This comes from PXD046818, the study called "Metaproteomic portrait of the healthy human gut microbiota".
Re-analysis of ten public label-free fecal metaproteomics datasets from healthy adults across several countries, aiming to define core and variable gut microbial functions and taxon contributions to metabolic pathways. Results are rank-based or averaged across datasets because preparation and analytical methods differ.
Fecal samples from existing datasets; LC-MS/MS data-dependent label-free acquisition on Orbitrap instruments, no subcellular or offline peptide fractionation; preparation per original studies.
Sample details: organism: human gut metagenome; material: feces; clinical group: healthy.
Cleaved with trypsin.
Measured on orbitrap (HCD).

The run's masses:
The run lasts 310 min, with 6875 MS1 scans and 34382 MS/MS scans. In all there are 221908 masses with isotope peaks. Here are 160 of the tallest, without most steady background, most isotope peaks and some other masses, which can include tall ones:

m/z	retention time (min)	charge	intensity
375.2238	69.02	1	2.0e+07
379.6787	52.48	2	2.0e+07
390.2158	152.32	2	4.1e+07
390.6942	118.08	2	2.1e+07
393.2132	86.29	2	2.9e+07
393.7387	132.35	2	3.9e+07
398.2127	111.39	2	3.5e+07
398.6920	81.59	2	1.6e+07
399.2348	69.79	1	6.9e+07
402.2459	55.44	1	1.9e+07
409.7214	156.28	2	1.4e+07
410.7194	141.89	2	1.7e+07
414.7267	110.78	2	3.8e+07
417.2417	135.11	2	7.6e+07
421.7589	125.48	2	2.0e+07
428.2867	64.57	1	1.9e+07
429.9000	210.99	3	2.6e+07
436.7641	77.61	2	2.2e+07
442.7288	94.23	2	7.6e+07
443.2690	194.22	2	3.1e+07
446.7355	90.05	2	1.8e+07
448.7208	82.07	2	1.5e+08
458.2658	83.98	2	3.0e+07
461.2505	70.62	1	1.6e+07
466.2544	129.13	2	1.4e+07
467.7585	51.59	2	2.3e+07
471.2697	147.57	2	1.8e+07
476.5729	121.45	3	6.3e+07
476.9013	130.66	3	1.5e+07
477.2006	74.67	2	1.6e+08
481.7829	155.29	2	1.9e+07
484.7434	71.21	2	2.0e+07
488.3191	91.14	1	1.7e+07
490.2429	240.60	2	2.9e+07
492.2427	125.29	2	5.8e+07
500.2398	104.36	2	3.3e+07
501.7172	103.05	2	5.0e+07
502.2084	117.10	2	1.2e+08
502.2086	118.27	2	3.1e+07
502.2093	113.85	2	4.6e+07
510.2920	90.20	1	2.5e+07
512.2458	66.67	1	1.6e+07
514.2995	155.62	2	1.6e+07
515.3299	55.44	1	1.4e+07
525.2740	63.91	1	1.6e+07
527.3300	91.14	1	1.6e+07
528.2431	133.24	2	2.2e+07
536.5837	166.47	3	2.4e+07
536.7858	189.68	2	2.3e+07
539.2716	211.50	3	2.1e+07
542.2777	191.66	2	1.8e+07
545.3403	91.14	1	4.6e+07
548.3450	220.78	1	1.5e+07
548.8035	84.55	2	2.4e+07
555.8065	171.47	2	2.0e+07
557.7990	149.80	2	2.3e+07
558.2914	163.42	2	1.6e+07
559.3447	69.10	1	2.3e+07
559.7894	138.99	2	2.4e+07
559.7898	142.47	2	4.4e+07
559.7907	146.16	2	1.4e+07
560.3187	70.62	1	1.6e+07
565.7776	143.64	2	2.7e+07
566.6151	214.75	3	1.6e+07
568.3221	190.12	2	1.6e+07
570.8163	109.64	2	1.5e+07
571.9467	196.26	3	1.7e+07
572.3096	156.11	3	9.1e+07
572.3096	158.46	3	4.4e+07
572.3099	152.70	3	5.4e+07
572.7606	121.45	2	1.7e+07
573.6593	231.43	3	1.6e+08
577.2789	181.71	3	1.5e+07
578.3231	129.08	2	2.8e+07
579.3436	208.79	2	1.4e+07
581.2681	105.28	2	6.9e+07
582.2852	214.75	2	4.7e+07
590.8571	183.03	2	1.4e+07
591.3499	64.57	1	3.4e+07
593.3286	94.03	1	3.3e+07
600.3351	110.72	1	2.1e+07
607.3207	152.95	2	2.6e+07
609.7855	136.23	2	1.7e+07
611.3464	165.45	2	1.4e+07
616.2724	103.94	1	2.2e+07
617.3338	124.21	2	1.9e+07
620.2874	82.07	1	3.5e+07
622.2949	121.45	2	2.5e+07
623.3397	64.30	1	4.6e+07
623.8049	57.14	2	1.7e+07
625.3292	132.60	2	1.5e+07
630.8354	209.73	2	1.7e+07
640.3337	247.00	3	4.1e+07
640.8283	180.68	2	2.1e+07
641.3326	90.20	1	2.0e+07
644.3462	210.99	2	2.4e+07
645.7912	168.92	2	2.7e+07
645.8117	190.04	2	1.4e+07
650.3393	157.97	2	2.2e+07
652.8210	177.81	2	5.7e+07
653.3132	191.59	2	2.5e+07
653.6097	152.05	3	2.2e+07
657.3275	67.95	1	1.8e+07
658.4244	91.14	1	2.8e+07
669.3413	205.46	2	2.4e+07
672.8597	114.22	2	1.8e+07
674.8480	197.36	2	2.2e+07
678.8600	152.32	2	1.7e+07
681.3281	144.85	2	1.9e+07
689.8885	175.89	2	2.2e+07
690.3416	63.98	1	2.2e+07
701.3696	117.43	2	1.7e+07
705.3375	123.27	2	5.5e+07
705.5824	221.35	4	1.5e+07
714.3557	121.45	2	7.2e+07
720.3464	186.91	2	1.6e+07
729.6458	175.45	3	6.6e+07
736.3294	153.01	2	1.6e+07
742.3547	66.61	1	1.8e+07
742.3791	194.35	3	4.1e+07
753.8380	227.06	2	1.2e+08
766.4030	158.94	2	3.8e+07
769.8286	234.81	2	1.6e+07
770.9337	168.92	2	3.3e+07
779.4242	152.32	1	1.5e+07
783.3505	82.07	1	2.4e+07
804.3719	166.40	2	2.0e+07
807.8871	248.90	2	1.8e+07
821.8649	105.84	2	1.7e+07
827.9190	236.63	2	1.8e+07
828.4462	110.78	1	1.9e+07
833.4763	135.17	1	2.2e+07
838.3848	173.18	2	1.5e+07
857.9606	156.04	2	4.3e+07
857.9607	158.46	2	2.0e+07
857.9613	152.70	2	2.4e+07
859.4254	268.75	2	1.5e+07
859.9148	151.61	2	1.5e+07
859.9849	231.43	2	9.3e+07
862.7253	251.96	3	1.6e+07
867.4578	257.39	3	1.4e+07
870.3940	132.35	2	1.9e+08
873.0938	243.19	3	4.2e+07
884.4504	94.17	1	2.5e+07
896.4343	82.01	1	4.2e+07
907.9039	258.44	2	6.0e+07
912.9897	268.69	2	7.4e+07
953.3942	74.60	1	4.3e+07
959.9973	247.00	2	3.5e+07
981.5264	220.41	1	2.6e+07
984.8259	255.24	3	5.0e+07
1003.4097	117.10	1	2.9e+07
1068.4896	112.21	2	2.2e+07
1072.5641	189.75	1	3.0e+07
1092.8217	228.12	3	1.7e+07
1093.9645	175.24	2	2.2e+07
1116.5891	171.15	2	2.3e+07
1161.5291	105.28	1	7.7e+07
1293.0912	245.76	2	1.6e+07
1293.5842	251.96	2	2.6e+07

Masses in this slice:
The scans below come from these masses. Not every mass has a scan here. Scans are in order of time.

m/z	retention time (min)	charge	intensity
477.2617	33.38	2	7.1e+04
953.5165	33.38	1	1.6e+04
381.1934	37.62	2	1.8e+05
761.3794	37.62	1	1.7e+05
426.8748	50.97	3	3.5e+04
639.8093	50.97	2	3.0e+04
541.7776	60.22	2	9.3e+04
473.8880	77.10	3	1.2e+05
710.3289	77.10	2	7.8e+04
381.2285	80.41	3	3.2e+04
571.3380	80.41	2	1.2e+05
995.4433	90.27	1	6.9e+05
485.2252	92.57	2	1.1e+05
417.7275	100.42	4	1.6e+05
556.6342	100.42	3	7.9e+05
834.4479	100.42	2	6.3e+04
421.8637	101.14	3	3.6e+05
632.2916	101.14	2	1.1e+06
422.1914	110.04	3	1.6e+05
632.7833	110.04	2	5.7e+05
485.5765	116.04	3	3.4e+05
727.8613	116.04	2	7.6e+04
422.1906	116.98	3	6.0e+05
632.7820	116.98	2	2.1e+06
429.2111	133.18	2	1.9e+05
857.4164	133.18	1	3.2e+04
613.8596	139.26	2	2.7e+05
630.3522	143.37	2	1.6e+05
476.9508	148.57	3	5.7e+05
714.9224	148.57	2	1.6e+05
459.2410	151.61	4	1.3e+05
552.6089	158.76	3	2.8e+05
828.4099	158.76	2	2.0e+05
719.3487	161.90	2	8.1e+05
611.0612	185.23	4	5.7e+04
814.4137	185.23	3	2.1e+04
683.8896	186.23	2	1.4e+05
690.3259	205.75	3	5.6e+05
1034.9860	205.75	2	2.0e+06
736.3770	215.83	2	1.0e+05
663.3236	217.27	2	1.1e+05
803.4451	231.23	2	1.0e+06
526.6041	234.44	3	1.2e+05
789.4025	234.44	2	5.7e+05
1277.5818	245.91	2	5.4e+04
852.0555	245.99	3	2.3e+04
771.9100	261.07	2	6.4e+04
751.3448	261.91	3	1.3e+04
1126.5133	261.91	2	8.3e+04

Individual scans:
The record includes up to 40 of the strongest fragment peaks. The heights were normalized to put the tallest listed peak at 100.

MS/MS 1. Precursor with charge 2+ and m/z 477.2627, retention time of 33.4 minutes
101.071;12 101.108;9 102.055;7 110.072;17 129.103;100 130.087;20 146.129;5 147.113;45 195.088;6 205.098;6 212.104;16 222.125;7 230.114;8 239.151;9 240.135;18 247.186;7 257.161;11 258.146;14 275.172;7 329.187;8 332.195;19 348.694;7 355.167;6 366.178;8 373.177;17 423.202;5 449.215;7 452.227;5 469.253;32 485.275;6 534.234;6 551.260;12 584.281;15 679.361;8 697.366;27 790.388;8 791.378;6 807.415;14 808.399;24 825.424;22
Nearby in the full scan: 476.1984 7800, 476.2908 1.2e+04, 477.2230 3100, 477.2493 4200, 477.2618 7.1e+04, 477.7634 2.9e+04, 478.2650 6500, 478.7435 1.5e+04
Peptide matches:
  KQLDHGQK (confident, 99%)
Fragment annotation:
101.07  Q immonium
101.11  a1
110.07  H immonium
129.10  y1-H2O
130.09  y1-NH3
147.11  y1
195.09  internal HG
239.15  b2-H2O
240.14  b2-NH3
257.16  b2
258.15  y2-NH3
275.17  y2
332.20  y3
366.18  internal LDH
423.20  internal LDHG
452.23  y4-NH3
469.25  y4
485.28  b4
584.28  y5
679.36  b6
697.37  y6
790.39  b7-NH3
807.42  b7
808.40  y7-NH3
825.42  y7

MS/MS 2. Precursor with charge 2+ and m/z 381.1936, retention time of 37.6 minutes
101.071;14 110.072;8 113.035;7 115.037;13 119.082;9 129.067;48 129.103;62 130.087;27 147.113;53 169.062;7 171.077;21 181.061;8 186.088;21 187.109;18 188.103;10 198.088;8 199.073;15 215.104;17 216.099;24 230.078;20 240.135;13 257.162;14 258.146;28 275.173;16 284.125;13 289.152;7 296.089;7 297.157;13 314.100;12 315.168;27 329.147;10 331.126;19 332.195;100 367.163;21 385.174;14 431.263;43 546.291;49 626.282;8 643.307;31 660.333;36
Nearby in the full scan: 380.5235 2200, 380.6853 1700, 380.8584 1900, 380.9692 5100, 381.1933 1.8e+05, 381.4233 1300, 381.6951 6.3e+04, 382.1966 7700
Peptide matches:
  TNDVGQK (confident, 99%)
Fragment annotation:
101.07  Q immonium
129.10  y1-H2O
130.09  y1-NH3
147.11  y1
186.09  internal GQ
187.11  internal DV-CO
188.10  a2
198.09  b2-H2O
199.07  b2-NH3
215.10  internal DV
216.10  b2
230.08  internal ND
257.16  y2-H2O
258.15  y2-NH3
275.17  y2
314.10  b3-NH3
315.17  y3-NH3
329.15  internal NDV
331.13  b3
332.20  y3
431.26  y4
546.29  y5
643.31  y6-NH3
660.33  y6

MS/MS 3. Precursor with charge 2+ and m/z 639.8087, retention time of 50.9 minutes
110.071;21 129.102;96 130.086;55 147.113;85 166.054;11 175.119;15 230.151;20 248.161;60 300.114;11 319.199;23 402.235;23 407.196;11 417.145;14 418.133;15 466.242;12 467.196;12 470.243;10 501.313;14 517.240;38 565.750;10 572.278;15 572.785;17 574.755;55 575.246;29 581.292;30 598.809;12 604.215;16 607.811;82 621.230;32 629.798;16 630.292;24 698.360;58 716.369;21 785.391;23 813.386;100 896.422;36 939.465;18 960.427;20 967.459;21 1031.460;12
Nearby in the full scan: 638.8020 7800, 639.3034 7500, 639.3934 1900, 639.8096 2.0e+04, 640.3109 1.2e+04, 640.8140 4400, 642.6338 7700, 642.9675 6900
Peptide matches:
  ANQRLDN(+0.98)M(+15.99)ATK (confident, 99%)
Fragment annotation:
129.10  y1-H2O
130.09  y1-NH3
147.11  y1
230.15  y2-H2O
248.16  y2
319.20  y3
402.24  y4-CH4SO
407.20  b7(2+)
470.24  b4
607.81  parent-CH4SO(2+)
698.36  b6
785.39  a7
813.39  b7
896.42  b8-CH4SO
960.43  b8
967.46  b9-CH4SO
1031.46  b9

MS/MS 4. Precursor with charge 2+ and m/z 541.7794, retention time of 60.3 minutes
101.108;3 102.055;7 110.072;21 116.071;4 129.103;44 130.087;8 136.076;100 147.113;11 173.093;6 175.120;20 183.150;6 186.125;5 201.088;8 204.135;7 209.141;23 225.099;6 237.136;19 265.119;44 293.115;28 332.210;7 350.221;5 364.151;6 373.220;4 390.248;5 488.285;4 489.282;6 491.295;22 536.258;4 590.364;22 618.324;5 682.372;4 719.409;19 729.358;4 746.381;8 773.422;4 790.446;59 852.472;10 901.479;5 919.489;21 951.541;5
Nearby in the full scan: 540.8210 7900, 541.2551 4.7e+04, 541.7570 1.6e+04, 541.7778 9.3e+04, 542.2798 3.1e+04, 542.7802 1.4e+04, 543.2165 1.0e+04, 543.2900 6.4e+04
Peptide matches:
  YEAEVTSKR (confident, 99%)
Fragment annotation:
101.11  K immonium
102.06  E immonium
136.08  Y immonium
173.09  internal EA-CO
175.12  y1
201.09  internal EA
265.12  a2
293.12  b2
364.15  b3
373.22  y3-NH3
390.25  y3
491.30  y4
590.36  y5
719.41  y6
773.42  y7-NH3
790.45  y7
901.48  y8-H2O
919.49  y8

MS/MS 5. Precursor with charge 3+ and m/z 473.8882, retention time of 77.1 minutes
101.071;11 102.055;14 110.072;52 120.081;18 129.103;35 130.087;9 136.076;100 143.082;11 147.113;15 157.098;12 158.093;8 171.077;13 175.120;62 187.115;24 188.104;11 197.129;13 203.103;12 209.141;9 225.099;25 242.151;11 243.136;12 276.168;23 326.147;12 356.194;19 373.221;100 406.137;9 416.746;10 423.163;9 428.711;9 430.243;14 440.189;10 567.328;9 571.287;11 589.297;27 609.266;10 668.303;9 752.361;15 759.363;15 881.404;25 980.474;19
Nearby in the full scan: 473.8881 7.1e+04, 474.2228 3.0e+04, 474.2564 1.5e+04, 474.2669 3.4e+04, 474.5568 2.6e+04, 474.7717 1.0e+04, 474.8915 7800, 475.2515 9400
Peptide matches:
  NTSHVEYDTPTR (confident, 99%)
Fragment annotation:
102.06  E immonium
110.07  H immonium
136.08  Y immonium
158.09  y1-NH3
175.12  y1
187.12  y3(2+)
188.10  a2
225.10  internal SH
276.17  y2
326.15  internal TSH
356.19  y3-NH3
373.22  y3
423.16  b4-NH3
440.19  b4
571.29  y5-H2O
589.30  y5
668.30  b6
752.36  y6
881.40  y7
980.47  y8

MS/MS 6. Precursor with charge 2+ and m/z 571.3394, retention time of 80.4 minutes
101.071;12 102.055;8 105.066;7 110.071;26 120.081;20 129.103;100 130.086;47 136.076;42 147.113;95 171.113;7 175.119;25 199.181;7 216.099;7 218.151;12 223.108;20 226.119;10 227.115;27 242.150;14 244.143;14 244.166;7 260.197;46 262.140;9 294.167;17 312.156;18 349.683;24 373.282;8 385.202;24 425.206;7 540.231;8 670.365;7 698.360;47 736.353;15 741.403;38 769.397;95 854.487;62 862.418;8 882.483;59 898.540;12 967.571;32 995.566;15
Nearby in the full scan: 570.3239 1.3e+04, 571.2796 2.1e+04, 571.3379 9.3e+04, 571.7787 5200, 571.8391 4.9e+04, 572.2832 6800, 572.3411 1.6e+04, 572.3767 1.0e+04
Peptide matches:
  SRPATGQALLK (confident, 99%)
Fragment annotation:
101.07  Q immonium
129.10  y1-H2O
130.09  y1-NH3
147.11  y1
227.12  b2-NH3
244.14  b2
260.20  y2
349.68  b7(2+)
373.28  y3
385.20  b8(2+)
670.37  a7
698.36  b7
741.40  a8
769.40  b8
854.49  a9
882.48  b9
898.54  y9
967.57  a10
995.57  b10

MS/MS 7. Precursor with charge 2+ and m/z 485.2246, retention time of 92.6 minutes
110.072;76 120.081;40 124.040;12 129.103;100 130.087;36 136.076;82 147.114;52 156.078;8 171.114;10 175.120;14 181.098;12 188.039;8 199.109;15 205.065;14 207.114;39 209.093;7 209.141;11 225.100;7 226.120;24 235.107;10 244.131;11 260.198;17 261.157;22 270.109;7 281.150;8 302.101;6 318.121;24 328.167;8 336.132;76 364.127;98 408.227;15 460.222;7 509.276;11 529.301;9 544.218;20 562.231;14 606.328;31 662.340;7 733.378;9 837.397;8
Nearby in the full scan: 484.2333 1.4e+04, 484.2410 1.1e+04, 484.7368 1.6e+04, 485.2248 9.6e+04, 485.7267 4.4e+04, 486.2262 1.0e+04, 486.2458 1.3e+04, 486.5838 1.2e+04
Peptide matches: unidentified

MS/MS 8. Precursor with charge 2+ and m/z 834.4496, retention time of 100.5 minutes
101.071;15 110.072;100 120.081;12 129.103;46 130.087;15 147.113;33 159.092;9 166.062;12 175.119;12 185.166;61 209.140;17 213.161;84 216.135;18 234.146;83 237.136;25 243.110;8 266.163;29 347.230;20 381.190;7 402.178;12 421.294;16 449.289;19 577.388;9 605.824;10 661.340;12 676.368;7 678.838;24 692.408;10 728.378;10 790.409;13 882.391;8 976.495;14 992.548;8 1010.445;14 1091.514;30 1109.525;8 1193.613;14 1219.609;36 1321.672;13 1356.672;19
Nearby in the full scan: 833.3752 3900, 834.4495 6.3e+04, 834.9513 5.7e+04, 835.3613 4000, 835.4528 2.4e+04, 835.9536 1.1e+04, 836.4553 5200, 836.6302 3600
Peptide matches:
  IVVHKDWNSNQISK (confident, 99%)
Fragment annotation:
101.07  Q immonium
110.07  H immonium
129.10  y1-H2O
130.09  y1-NH3
147.11  y1
159.09  W immonium
185.17  a2
209.14  internal VH-CO
213.16  b2
216.14  y2-H2O
234.15  y2
237.14  internal VH
243.11  internal NQ
266.16  internal HK
347.23  y3
381.19  internal HKD
421.29  a4
449.29  b4
577.39  b5
661.34  b11(2+)
676.37  y6
678.84  y11(2+)
692.41  b6
728.38  y12(2+)
790.41  y7
976.50  y8
1091.51  y9
1193.61  b10
1219.61  y10
1321.67  b11
1356.67  y11

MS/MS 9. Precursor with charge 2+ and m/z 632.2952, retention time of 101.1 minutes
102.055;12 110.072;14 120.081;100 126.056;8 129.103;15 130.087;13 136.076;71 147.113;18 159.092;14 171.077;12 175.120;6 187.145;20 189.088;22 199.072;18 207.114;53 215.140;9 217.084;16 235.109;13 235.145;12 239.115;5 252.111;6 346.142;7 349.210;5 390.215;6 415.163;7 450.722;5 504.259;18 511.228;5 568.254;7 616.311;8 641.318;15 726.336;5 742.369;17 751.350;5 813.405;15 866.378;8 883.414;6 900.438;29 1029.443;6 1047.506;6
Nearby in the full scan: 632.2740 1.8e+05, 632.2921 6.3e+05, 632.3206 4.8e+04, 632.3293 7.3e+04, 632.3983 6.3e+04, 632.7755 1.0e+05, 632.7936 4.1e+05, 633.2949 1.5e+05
Peptide matches:
  ESFSATHNGWK (confident, 99%)
Fragment annotation:
102.06  a1
110.07  H immonium
120.08  F immonium
129.10  y1-H2O
130.09  y1-NH3
147.11  y1
159.09  W immonium
189.09  a2
199.07  b2-H2O
207.11  internal SF-CO
217.08  b2
235.11  internal SF
239.12  internal TH
252.11  internal HN
346.14  b3-H2O
390.22  y3
450.72  y8(2+)
504.26  y4
641.32  y5
742.37  y6
813.41  y7
883.41  y8-NH3
900.44  y8
1047.51  y9

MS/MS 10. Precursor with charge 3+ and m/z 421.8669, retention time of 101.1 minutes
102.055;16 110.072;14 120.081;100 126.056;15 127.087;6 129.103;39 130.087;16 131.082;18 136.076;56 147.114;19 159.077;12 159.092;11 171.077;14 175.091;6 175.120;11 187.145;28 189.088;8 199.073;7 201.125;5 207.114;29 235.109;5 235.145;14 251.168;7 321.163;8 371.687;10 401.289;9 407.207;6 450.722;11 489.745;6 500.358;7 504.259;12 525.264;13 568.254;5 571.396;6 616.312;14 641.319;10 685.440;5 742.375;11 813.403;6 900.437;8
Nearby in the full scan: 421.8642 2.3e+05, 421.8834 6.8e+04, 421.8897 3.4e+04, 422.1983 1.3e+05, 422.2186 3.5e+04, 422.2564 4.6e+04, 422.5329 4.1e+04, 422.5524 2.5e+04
The same neutral mass as scan 9, at another charge and at about the same time. The peaks in common include that scan's y1, y4, y5, y7, y8 and y8(2+).
Peptide matches:
  ESFSATHNGWK (confident, 99%)
Fragment annotation:
102.06  a1
110.07  H immonium
120.08  F immonium
129.10  y1-H2O
130.09  y1-NH3
131.08  internal SA-CO
147.11  y1
159.08  internal SA
159.09  W immonium
189.09  a2
199.07  b2-H2O
207.11  internal SF-CO
235.11  internal SF
321.16  y5(2+)
371.69  y6(2+)
407.21  y7(2+)
450.72  y8(2+)
504.26  y4
641.32  y5
813.40  y7
900.44  y8

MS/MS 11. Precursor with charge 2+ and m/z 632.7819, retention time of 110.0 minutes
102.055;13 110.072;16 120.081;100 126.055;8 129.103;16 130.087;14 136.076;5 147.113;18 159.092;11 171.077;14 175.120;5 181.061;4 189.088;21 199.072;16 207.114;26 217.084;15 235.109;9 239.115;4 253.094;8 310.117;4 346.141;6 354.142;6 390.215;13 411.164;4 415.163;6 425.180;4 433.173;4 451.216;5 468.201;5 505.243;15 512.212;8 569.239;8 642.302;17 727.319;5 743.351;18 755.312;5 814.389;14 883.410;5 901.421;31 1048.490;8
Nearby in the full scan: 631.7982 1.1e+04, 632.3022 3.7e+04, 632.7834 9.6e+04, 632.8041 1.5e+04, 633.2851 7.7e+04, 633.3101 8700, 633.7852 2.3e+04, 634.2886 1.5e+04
Against scan 10, this peptide measures about 0.97 Da heavier. The peaks in common include that scan's y1. Shifted by that mass, divided by the ion's charge: that scan's y5 to 642.30, y7 to 814.39, y8 to 901.42, y8(2+) to 451.22.
Peptide matches:
  ESFSATHN(+0.98)GWK (confident, 99%)
Fragment annotation:
102.06  a1
110.07  H immonium
120.08  F immonium
129.10  y1-H2O
130.09  y1-NH3
147.11  y1
159.09  W immonium
189.09  a2
199.07  b2-H2O
207.11  internal SF-CO
217.08  b2
235.11  internal SF
239.12  internal TH
253.09  internal HN(+0.98)
310.12  internal HN(+0.98)G
346.14  b3-H2O
354.14  internal THN(+0.98)
390.22  y3
411.16  internal THN(+0.98)G
425.18  internal ATHN(+0.98)
433.17  b4-H2O
451.22  y8(2+)
505.24  y4
642.30  y5
743.35  y6
814.39  y7
883.41  y8-H2O
901.42  y8
1048.49  y9

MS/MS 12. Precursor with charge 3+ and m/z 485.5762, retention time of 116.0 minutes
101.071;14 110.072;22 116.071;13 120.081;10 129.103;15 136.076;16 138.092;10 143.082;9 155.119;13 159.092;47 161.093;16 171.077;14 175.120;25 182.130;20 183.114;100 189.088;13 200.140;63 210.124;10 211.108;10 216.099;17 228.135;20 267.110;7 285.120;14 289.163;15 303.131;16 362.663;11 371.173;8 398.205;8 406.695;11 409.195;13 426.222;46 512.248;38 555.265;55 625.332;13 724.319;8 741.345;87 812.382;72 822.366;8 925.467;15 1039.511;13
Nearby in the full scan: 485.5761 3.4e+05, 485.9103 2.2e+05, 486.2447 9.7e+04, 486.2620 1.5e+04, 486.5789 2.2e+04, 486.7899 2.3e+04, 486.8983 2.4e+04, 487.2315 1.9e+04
Peptide matches:
  QVSTNLAWEHNR (confident, 99%)
Fragment annotation:
101.07  a1
110.07  H immonium
159.09  W immonium
161.09  internal ST-CO
171.08  internal ST-H2O
175.12  y1
189.09  internal ST
200.14  a2
210.12  b2-H2O
211.11  b2-NH3
216.10  internal TN
228.14  b2
267.11  internal EH
285.12  internal STN-H2O
289.16  y2
303.13  internal STN
362.66  y5-NH3(2+)
371.17  y5(2+)
398.21  b4-H2O
406.70  y6(2+)
409.20  y3-NH3
426.22  y3
512.25  b5-H2O
555.27  y4
625.33  b6-H2O
724.32  y5-NH3
741.35  y5
812.38  y6
925.47  y7
1039.51  y8

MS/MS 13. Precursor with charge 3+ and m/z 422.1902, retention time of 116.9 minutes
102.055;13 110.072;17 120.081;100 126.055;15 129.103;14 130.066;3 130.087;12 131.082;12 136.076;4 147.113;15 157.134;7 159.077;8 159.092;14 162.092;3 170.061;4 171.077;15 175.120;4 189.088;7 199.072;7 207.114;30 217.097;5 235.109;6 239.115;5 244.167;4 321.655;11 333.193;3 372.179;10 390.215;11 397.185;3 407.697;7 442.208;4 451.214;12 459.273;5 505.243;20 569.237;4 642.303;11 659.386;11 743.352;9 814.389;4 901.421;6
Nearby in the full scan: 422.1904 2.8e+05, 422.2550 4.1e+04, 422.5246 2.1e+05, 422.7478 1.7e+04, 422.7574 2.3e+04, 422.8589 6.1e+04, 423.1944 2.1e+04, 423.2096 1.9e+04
Same neutral mass as scan 11, in a different charge state, but 7 min later. The peaks in common include that scan's y1, y3, y4, y5, y6, y7, y8 and y8(2+).
Peptide matches:
  ESFSATHN(+0.98)GWK (confident, 99%)
Fragment annotation:
102.06  a1
110.07  H immonium
120.08  F immonium
129.10  y1-H2O
130.09  y1-NH3
131.08  internal SA-CO
147.11  y1
159.08  internal SA
159.09  W immonium
189.09  a2
199.07  b2-H2O
207.11  internal SF-CO
217.10  internal SF-H2O
235.11  internal SF
239.12  internal TH
321.66  y5(2+)
333.19  y2
372.18  y6(2+)
390.22  y3
397.19  internal SATH
407.70  y7(2+)
442.21  y8-H2O(2+)
451.21  y8(2+)
505.24  y4
642.30  y5
743.35  y6
814.39  y7
901.42  y8

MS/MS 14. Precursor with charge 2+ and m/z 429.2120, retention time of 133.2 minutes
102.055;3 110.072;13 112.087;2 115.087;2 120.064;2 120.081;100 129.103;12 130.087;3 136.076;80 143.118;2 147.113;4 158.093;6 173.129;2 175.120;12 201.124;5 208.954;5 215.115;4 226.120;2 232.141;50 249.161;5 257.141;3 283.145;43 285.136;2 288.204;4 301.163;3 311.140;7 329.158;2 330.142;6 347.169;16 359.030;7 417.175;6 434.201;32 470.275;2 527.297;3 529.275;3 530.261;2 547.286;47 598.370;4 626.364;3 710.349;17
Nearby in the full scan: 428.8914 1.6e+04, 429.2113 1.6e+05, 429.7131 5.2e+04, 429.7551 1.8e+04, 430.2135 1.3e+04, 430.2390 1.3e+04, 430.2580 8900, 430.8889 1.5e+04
Peptide matches:
  FYLSN(+0.98)GR (confident, 99%)
Fragment annotation:
112.09  R-NH3 immonium
120.08  F immonium
136.08  Y immonium
158.09  y1-NH3
173.13  internal LS-CO
175.12  y1
201.12  internal LS
215.12  y2-NH3
232.14  y2
283.15  a2
311.14  b2
329.16  y3-H2O
330.14  y3-NH3
347.17  y3
417.18  y4-NH3
434.20  y4
529.28  y5-H2O
530.26  y5-NH3
547.29  y5
710.35  y6

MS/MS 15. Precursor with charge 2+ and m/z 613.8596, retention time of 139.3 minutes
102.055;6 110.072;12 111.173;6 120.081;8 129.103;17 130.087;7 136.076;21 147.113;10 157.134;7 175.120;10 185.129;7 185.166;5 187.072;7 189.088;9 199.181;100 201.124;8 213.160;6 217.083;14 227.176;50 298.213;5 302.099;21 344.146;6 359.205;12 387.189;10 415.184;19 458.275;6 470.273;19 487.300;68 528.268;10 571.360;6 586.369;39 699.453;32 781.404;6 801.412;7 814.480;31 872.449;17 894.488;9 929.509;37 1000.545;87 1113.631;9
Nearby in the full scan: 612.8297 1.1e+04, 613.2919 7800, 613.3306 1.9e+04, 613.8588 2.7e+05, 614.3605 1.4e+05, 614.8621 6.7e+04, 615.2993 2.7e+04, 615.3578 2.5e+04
Peptide matches:
  LLADDIVPSRK (confident, 99%)
Fragment annotation:
129.10  y1-H2O
130.09  y1-NH3
147.11  y1
157.13  internal LA-CO
185.13  internal LA
185.17  internal IV-CO
187.07  internal AD
199.18  a2
213.16  internal IV
227.18  b2
298.21  b3
302.10  internal ADD
344.15  internal DDI
415.18  internal LADD
470.27  y4-NH3
487.30  y4
528.27  b5
586.37  y5
699.45  y6
814.48  y7
929.51  y8
1000.55  y9
1113.63  y10

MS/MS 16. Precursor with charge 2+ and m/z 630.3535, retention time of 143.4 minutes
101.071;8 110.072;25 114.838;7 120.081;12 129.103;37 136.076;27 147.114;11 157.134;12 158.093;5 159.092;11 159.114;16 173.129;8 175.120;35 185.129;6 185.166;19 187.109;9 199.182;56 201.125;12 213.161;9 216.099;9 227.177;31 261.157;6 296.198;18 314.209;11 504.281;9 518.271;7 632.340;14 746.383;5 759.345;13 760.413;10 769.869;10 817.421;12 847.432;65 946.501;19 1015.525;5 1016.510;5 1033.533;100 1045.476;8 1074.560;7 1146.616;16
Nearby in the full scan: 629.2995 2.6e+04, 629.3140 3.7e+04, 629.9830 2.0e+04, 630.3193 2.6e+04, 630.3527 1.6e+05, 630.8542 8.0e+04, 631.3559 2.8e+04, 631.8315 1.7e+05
Peptide matches:
  ILSVSQQSLER (confident, 99%)
Fragment annotation:
101.07  Q immonium
158.09  y1-NH3
159.11  internal SV-CO
173.13  internal LS-CO
175.12  y1
187.11  internal SV
199.18  a2
201.13  internal LS
216.10  internal SQ
227.18  b2
296.20  b3-H2O
314.21  b3
504.28  y4
632.34  y5
847.43  y7
946.50  y8
1015.53  y9-H2O
1016.51  y9-NH3
1033.53  y9
1146.62  y10

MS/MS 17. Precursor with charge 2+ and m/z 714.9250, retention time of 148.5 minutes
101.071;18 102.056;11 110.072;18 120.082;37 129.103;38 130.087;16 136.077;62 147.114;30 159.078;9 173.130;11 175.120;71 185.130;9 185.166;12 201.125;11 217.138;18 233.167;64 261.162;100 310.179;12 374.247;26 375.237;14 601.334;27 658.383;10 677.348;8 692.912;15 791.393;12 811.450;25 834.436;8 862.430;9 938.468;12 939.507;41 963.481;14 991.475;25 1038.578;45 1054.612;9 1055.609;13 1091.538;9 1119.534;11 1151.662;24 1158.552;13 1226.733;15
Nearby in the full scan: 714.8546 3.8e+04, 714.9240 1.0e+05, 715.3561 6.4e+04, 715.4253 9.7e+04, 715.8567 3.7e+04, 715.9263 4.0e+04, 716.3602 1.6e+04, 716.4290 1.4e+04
Peptide matches:
  LFIVQARPETVR (confident, 99%)
Fragment annotation:
101.07  Q immonium
102.06  E immonium
120.08  F immonium
173.13  internal TV-CO
175.12  y1
201.13  internal TV
233.17  a2
261.16  b2
374.25  b3
375.24  y3
601.33  y5
658.38  y11(2+)
811.45  y7-NH3
939.51  y8-NH3
1038.58  y9-NH3
1054.61  b9
1055.61  y9
1151.66  y10-NH3

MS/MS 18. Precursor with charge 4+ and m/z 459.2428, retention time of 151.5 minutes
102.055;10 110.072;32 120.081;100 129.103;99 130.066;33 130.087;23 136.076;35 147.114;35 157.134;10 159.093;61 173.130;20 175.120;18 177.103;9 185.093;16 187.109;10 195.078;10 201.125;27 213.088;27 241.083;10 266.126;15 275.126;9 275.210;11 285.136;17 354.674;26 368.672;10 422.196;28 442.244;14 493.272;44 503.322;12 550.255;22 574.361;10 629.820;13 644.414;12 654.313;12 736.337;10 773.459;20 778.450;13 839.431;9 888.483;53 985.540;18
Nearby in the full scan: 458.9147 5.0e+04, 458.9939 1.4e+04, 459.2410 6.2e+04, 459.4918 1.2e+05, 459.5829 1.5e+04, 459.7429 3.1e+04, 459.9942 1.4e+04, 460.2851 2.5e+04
Peptide matches:
  FHHQWLPDELRVEK (confident, 99%)
Fragment annotation:
102.06  E immonium
110.07  H immonium
120.08  F immonium
129.10  y1-H2O
130.09  y1-NH3
147.11  y1
159.09  W immonium
185.09  internal PD-CO
213.09  internal PD
266.13  internal HQ
275.13  internal HH
285.14  b2
368.67  b5(2+)
422.20  b3
493.27  y8(2+)
550.26  b4
644.41  y5
736.34  b5
773.46  y6
888.48  y7
985.54  y8

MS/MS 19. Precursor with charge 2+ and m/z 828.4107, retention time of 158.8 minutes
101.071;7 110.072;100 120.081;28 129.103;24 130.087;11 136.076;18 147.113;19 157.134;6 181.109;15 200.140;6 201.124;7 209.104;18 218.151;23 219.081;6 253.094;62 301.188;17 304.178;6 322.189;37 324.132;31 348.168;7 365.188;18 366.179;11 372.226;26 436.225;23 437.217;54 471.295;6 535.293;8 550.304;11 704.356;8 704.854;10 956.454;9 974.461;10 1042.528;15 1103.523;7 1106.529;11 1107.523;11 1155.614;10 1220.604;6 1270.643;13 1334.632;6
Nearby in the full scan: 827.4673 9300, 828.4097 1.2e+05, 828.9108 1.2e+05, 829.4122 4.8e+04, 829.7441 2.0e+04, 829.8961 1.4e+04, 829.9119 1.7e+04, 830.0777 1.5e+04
Peptide matches:
  IAHDISSYSFVAM(+15.99)AK (confident, 99%)
Fragment annotation:
110.07  H immonium
120.08  F immonium
129.10  y1-H2O
130.09  y1-NH3
136.08  Y immonium
147.11  y1
157.13  a2
181.11  internal AH-CO
200.14  y2-H2O
201.12  y2-NH3
209.10  internal AH
218.15  y2
219.08  internal AM(+15.99)
253.09  internal HD
301.19  y3-CH4SO
304.18  b3-H2O
322.19  b3
324.13  internal AHD
365.19  y3
366.18  internal HDI
372.23  y4-CH4SO
436.23  y4
437.22  b4
471.30  y5-CH4SO
535.29  y5
550.30  b5
956.45  b9-H2O
974.46  b9
1042.53  y10-CH4SO
1103.52  b10-H2O
1106.53  y10
1107.52  y10 iso1
1155.61  y11-CH4SO
1220.60  b11
1270.64  y12-CH4SO
1334.63  y12

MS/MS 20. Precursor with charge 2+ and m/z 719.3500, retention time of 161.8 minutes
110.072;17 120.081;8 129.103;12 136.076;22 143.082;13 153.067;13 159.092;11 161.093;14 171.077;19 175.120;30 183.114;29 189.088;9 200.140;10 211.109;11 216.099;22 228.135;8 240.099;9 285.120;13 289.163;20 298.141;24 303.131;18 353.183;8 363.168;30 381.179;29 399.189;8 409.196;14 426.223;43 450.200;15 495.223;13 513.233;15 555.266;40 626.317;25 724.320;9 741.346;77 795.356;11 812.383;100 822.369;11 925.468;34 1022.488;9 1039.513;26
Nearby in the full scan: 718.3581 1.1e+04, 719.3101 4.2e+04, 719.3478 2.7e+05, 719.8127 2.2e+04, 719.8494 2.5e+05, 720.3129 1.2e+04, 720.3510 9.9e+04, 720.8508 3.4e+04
Compared with scan 12, this peptide measures about 17.02 Da lighter. Shared peaks include that scan's y1, y2, y3, y4, y5, y6, y7 and y8. Shifted by that mass: scan 12's b2 to 211.11.
Peptide matches:
  (-17.03)-QVSTNLAWEHNR (confident, 99%)
Fragment annotation:
110.07  H immonium
159.09  W immonium
161.09  internal ST-CO
171.08  internal ST-H2O
175.12  y1
183.11  a2
189.09  internal ST
200.14  internal NL-CO
211.11  b2
216.10  internal TN
228.14  internal NL
285.12  internal STN-H2O
289.16  y2
298.14  b3
303.13  internal STN
381.18  b4-H2O
399.19  b4
409.20  y3-NH3
426.22  y3
495.22  b5-H2O
513.23  b5
555.27  y4
626.32  b6
724.32  y5-NH3
741.35  y5
795.36  y6-NH3
812.38  y6
925.47  y7
1022.49  y8-NH3
1039.51  y8

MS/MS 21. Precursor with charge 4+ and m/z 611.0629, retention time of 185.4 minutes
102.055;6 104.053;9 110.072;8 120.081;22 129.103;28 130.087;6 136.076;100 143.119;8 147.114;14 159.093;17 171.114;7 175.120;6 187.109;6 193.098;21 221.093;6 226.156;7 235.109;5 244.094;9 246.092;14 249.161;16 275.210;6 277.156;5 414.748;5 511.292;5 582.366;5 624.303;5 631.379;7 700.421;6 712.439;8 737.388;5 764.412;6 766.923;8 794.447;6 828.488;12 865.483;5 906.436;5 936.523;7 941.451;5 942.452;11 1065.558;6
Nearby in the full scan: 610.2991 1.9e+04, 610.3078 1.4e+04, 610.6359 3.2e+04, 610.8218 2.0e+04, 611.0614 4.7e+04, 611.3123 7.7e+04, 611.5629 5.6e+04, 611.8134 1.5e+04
Peptide matches:
  LGYSGNTTDPKEIEAAYNELKK (fairly confident, 90%)
Fragment annotation:
102.06  E immonium
129.10  y1-H2O
130.09  y1-NH3
136.08  Y immonium
143.12  a2
147.11  y1
171.11  b2
193.10  internal GY-CO
221.09  internal GY
226.16  internal PK
235.11  internal AY
244.09  internal NE
275.21  y2
631.38  y5
766.92  y13(2+)
794.45  y6
865.48  y7
936.52  y8
1065.56  y9

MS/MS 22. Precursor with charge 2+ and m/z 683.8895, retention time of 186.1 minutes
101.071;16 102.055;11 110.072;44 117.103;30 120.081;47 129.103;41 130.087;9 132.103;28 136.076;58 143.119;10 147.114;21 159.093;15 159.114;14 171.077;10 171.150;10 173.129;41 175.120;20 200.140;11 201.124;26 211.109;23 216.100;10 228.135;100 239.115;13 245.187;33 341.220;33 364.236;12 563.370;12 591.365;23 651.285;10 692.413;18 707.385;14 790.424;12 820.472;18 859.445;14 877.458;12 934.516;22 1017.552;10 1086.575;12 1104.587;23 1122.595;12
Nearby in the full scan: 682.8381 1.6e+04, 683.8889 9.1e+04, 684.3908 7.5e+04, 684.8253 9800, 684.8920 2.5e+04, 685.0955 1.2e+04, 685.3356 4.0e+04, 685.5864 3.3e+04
Peptide matches:
  VQLLHTQNTSLI (confident, 99%)
Fragment annotation:
101.07  Q immonium
110.07  H immonium
132.10  y1
173.13  internal SL-CO
200.14  a2
201.12  internal SL
211.11  b2-NH3
216.10  internal NT
228.14  b2
239.12  internal HT
245.19  y2
341.22  b3
364.24  internal LLH
563.37  a5
591.37  b5
692.41  b6
820.47  b7
934.52  b8
1017.55  b9-H2O
1104.59  b10-H2O
1122.60  b10

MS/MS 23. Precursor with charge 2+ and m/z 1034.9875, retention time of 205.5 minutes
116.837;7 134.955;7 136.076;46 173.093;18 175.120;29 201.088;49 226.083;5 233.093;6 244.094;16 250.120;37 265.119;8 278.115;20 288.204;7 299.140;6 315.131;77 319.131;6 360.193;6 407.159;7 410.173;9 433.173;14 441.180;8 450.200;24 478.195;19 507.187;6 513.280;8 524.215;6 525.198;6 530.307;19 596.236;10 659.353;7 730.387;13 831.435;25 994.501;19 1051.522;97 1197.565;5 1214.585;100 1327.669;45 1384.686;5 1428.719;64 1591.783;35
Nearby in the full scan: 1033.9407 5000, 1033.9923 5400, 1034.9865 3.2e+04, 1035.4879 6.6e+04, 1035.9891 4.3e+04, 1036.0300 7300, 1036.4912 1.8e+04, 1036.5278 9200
Peptide matches:
  AENYYTLYGYTAENQIR (confident, 99%)
Fragment annotation:
136.08  Y immonium
173.09  a2
175.12  y1
201.09  b2
226.08  internal EN-H2O
244.09  internal EN
250.12  internal NY-CO
265.12  internal YT
278.12  internal NY
288.20  y2
315.13  b3
407.16  internal ENY
441.18  internal NYY
450.20  a4
478.20  b4
513.28  y4-NH3
530.31  y4
659.35  y5
730.39  y6
831.44  y7
994.50  y8
1051.52  y9
1197.57  y10-NH3
1214.59  y10
1327.67  y11
1428.72  y12
1591.78  y13

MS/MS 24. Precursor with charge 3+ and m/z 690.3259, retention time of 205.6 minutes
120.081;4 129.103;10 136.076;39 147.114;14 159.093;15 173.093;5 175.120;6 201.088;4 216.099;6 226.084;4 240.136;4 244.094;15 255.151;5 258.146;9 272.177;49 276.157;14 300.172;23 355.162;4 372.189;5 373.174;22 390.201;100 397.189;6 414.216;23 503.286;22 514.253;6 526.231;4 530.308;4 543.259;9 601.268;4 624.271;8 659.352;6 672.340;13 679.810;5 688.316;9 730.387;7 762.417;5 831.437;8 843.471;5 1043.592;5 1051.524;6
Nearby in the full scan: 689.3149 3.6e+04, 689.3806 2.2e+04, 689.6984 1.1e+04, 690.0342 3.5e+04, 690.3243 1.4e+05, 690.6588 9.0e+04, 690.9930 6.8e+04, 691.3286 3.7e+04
The same neutral mass as scan 23, in a different charge state and at about the same time. The peaks in common include scan 23's b2, y1, y4, y5, y6, y7 and y9.
Peptide matches:
  AENYYTLYGYTAENQIR (fairly confident, 90%)
Fragment annotation:
136.08  Y immonium
173.09  a2
175.12  y1
201.09  b2
530.31  y4
659.35  y5
730.39  y6
831.44  y7
1051.52  y9

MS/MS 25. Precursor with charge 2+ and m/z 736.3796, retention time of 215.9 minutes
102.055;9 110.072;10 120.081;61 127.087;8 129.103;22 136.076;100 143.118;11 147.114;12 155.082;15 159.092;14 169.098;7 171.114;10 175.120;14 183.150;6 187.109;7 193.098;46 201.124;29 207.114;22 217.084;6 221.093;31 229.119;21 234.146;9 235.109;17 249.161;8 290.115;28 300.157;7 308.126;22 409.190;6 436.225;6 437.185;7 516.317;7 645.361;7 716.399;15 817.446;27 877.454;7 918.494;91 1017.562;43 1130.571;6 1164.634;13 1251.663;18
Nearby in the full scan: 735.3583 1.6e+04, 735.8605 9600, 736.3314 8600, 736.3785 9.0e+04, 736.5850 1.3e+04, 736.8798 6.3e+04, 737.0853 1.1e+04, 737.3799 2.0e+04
Peptide matches:
  GYSFVTTAEREIV (confident, 99%)
Fragment annotation:
102.06  E immonium
120.08  F immonium
136.08  Y immonium
193.10  a2
201.12  internal VT
207.11  internal SF-CO
221.09  b2
235.11  internal SF
290.12  b3-H2O
308.13  b3
437.19  b4-H2O
516.32  y4
645.36  y5
716.40  y6
817.45  y7
918.49  y8
1017.56  y9
1164.63  y10
1251.66  y11

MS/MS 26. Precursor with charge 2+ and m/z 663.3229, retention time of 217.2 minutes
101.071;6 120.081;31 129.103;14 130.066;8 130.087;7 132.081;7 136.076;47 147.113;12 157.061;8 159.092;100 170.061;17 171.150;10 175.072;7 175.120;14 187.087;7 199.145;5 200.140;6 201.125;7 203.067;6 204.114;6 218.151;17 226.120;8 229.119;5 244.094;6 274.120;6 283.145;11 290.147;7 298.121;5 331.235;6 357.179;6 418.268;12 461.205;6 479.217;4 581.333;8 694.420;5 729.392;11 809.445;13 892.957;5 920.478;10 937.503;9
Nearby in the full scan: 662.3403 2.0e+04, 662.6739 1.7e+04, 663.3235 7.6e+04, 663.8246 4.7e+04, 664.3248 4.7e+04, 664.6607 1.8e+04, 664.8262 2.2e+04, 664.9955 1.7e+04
Peptide matches:
  SDWQDLYSIAK (confident, 99%)
Fragment annotation:
101.07  Q immonium
129.10  y1-H2O
130.09  y1-NH3
136.08  Y immonium
147.11  y1
159.09  W immonium
175.07  a2
200.14  y2-H2O
201.13  y2-NH3
203.07  b2
218.15  y2
229.12  internal DL
244.09  internal QD
331.24  y3
357.18  internal QDL
418.27  y4
479.22  internal DLYS
581.33  y5
694.42  y6
809.45  y7
920.48  y8-NH3
937.50  y8

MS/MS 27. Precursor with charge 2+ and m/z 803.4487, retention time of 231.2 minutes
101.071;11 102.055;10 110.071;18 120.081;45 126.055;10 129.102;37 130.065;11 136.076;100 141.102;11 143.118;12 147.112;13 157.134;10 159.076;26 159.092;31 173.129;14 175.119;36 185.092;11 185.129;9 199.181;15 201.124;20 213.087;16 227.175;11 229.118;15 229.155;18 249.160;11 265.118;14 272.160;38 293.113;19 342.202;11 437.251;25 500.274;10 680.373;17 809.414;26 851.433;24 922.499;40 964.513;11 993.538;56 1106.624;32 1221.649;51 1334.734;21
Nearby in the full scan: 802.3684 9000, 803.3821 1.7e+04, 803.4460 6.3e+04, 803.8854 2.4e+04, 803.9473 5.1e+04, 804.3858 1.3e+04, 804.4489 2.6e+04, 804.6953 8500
Peptide matches:
  TGLLDLALEKDYVR (confident, 99%)
Fragment annotation:
102.06  E immonium
136.08  Y immonium
157.13  internal LA-CO
159.08  b2
175.12  y1
185.13  internal LA
199.18  internal LL-CO
201.12  internal LD-CO
227.18  internal LL
229.12  internal LD
272.16  b3
342.20  internal LLD
437.25  y3
500.27  b5
680.37  y5
809.41  y6
922.50  y7
993.54  y8
1106.62  y9
1221.65  y10
1334.73  y11

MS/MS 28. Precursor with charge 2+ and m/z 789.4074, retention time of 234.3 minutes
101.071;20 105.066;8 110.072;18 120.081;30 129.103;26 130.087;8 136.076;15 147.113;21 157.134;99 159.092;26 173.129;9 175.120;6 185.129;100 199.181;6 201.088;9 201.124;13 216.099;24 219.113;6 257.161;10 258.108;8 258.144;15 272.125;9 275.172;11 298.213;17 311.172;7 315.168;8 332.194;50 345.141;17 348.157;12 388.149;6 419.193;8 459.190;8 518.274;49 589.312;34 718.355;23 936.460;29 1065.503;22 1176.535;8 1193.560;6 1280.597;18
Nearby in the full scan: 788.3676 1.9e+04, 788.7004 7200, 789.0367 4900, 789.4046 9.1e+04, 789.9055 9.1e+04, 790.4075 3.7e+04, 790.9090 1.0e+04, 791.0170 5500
Peptide matches:
  ALLSQEFAEAWGQK (confident, 99%)
Fragment annotation:
101.07  Q immonium
120.08  F immonium
129.10  y1-H2O
130.09  y1-NH3
147.11  y1
157.13  a2
159.09  W immonium
173.13  internal LS-CO
185.13  b2
201.09  internal AE
201.12  internal LS
216.10  internal SQ
219.11  internal FA
257.16  y2-H2O
258.11  internal QE
258.14  y2-NH3
272.13  internal AEA
275.17  y2
298.21  b3
315.17  y3-NH3
332.19  y3
345.14  internal SQE
348.16  internal EFA
419.19  internal FAEA
518.27  y4
589.31  y5
718.36  y6
936.46  y8
1065.50  y9
1176.54  y10-NH3
1193.56  y10
1280.60  y11

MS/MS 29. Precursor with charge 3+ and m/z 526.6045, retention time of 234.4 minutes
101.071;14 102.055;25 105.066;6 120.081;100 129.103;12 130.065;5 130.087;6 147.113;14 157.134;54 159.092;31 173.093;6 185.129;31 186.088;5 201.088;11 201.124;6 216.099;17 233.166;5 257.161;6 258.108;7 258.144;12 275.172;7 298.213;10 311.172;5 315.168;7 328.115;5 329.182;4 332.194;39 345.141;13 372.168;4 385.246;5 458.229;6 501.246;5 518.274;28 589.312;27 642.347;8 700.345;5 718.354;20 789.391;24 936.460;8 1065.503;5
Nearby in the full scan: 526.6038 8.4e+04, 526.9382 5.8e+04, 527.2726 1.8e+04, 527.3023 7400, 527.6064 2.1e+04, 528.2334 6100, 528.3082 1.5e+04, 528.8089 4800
Same neutral mass as scan 28, in a different charge state and at about the same time. Shared peaks include that scan's y1, y2, y3, y4, y5, y6, y8 and y9.
Peptide matches:
  ALLSQEFAEAWGQK (confident, 99%)
Fragment annotation:
101.07  Q immonium
102.06  E immonium
120.08  F immonium
129.10  y1-H2O
130.09  y1-NH3
147.11  y1
157.13  a2
159.09  W immonium
173.09  internal AE-CO
185.13  b2
186.09  internal GQ
201.09  internal AE
201.12  internal LS
216.10  internal SQ
257.16  y2-H2O
258.11  internal QE
258.14  y2-NH3
275.17  y2
298.21  b3
311.17  internal LSQ-H2O
315.17  y3-NH3
329.18  internal LSQ
332.19  y3
345.14  internal SQE
372.17  internal WGQ
385.25  b4
458.23  internal LSQE
501.25  y4-NH3
518.27  y4
589.31  y5
642.35  b6
700.35  y6-H2O
718.35  y6
789.39  y7
936.46  y8
1065.50  y9

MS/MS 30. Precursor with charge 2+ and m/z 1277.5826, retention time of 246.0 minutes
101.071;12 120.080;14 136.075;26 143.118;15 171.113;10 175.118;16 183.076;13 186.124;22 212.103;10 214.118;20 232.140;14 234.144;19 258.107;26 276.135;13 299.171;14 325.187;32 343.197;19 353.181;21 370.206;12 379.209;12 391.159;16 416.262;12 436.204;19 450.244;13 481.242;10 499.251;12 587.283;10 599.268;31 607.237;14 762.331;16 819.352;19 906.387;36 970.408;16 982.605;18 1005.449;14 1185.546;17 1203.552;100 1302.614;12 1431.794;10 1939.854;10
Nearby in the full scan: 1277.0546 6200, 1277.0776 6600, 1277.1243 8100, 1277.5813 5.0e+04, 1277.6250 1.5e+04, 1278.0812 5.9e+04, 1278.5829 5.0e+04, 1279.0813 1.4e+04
Peptide matches:
  EAGIQFDESQFVPTVSGYYSDSK (confident, 99%)
Fragment annotation:
101.07  Q immonium
120.08  F immonium
136.08  Y immonium
143.12  internal GI-CO
171.11  internal GI
183.08  b2-H2O
234.14  y2
258.11  b3
276.14  internal QF
299.17  internal GIQ
353.18  b4-H2O
370.21  internal AGIQ
391.16  internal QFD
436.20  y4
481.24  b5-H2O
499.25  b5
599.27  y5
762.33  y6
819.35  y7
906.39  y8
1005.45  y9
1185.55  y11-H2O
1203.55  y11
1302.61  y12

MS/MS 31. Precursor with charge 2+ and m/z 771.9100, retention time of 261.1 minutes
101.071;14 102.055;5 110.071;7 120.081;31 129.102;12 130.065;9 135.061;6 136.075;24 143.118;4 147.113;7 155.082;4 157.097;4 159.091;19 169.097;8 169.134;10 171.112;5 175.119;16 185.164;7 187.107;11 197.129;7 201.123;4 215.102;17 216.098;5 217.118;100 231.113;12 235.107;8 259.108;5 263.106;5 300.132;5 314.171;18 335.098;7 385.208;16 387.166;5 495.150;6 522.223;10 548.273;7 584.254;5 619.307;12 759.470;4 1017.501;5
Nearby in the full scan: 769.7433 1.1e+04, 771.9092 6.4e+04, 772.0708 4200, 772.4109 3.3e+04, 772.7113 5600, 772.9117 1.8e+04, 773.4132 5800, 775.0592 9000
Peptide matches:
  DVVAYAVQNGIPVPT (confident, 99%)
Fragment annotation:
101.07  Q immonium
102.06  y1-H2O
136.08  Y immonium
143.12  internal VA-CO
169.13  internal PV-CO
171.11  internal VA
187.11  a2
197.13  internal PV
215.10  b2
217.12  y2
235.11  internal AY
300.13  internal QNG
314.17  b3
385.21  b4
548.27  b5
619.31  b6
1017.50  b10

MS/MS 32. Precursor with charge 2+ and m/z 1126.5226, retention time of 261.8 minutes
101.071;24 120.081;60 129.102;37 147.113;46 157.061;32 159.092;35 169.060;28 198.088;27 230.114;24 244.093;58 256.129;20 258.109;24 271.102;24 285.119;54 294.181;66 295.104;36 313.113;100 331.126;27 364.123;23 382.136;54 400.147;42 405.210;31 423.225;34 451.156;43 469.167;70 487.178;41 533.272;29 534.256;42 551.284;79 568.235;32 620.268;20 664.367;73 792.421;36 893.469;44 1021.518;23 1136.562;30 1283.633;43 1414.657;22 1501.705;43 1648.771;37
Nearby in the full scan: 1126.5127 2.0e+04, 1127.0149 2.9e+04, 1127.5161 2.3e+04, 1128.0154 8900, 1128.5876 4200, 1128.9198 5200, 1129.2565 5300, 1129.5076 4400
Peptide matches:
  EGGSSSVFSMFDQTQIQEFK (confident, 99%)
Fragment annotation:
101.07  Q immonium
120.08  F immonium
129.10  y1-H2O
147.11  y1
169.06  b2-H2O
230.11  internal QT
244.09  b3
258.11  internal QE
294.18  y2
313.11  b4-H2O
331.13  b4
400.15  b5-H2O
405.21  y3-H2O
423.23  y3
487.18  b6-H2O
533.27  y4-H2O
534.26  y4-NH3
551.28  y4
664.37  y5
792.42  y6
893.47  y7
1021.52  y8
1136.56  y9
1283.63  y10
1414.66  y11
1501.71  y12
1648.77  y13

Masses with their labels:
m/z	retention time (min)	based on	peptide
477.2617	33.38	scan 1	KQLDHGQK
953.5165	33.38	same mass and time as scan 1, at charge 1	KQLDHGQK
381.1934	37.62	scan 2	TNDVGQK
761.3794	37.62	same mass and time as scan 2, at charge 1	TNDVGQK
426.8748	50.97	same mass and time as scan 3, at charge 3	ANQRLDN(+0.98)M(+15.99)ATK
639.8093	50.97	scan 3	ANQRLDN(+0.98)M(+15.99)ATK
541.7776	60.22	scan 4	YEAEVTSKR
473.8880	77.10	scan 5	NTSHVEYDTPTR
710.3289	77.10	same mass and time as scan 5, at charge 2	NTSHVEYDTPTR
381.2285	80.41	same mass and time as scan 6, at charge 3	SRPATGQALLK
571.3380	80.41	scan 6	SRPATGQALLK
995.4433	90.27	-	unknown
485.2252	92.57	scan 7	unknown
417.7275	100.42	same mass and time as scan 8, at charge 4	IVVHKDWNSNQISK
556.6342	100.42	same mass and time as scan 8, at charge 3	IVVHKDWNSNQISK
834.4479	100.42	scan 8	IVVHKDWNSNQISK
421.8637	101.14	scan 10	ESFSATHNGWK
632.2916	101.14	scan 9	ESFSATHNGWK
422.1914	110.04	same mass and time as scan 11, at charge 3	ESFSATHN(+0.98)GWK
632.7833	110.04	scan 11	ESFSATHN(+0.98)GWK
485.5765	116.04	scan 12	QVSTNLAWEHNR
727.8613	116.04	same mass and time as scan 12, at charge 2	QVSTNLAWEHNR
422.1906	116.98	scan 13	ESFSATHN(+0.98)GWK
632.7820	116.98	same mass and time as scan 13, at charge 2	ESFSATHN(+0.98)GWK
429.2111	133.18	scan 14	FYLSN(+0.98)GR
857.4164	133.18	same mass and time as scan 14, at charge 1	FYLSN(+0.98)GR
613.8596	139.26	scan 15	LLADDIVPSRK
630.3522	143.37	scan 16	ILSVSQQSLER
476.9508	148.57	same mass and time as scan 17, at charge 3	LFIVQARPETVR
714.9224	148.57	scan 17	LFIVQARPETVR
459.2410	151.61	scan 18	FHHQWLPDELRVEK
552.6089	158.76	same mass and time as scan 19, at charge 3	IAHDISSYSFVAM(+15.99)AK
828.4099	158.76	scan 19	IAHDISSYSFVAM(+15.99)AK
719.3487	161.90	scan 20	(-17.03)-QVSTNLAWEHNR
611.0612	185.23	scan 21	LGYSGNTTDPKEIEAAYNELKK
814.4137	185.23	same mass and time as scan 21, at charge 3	LGYSGNTTDPKEIEAAYNELKK
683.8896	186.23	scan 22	VQLLHTQNTSLI
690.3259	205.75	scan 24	AENYYTLYGYTAENQIR
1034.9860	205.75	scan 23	AENYYTLYGYTAENQIR
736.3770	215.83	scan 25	GYSFVTTAEREIV
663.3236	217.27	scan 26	SDWQDLYSIAK
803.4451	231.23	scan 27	TGLLDLALEKDYVR
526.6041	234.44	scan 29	ALLSQEFAEAWGQK
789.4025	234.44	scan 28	ALLSQEFAEAWGQK
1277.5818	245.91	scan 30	EAGIQFDESQFVPTVSGYYSDSK
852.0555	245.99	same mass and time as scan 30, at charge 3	EAGIQFDESQFVPTVSGYYSDSK
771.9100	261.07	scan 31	DVVAYAVQNGIPVPT
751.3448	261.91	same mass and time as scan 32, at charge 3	EGGSSSVFSMFDQTQIQEFK
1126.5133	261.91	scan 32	EGGSSSVFSMFDQTQIQEFK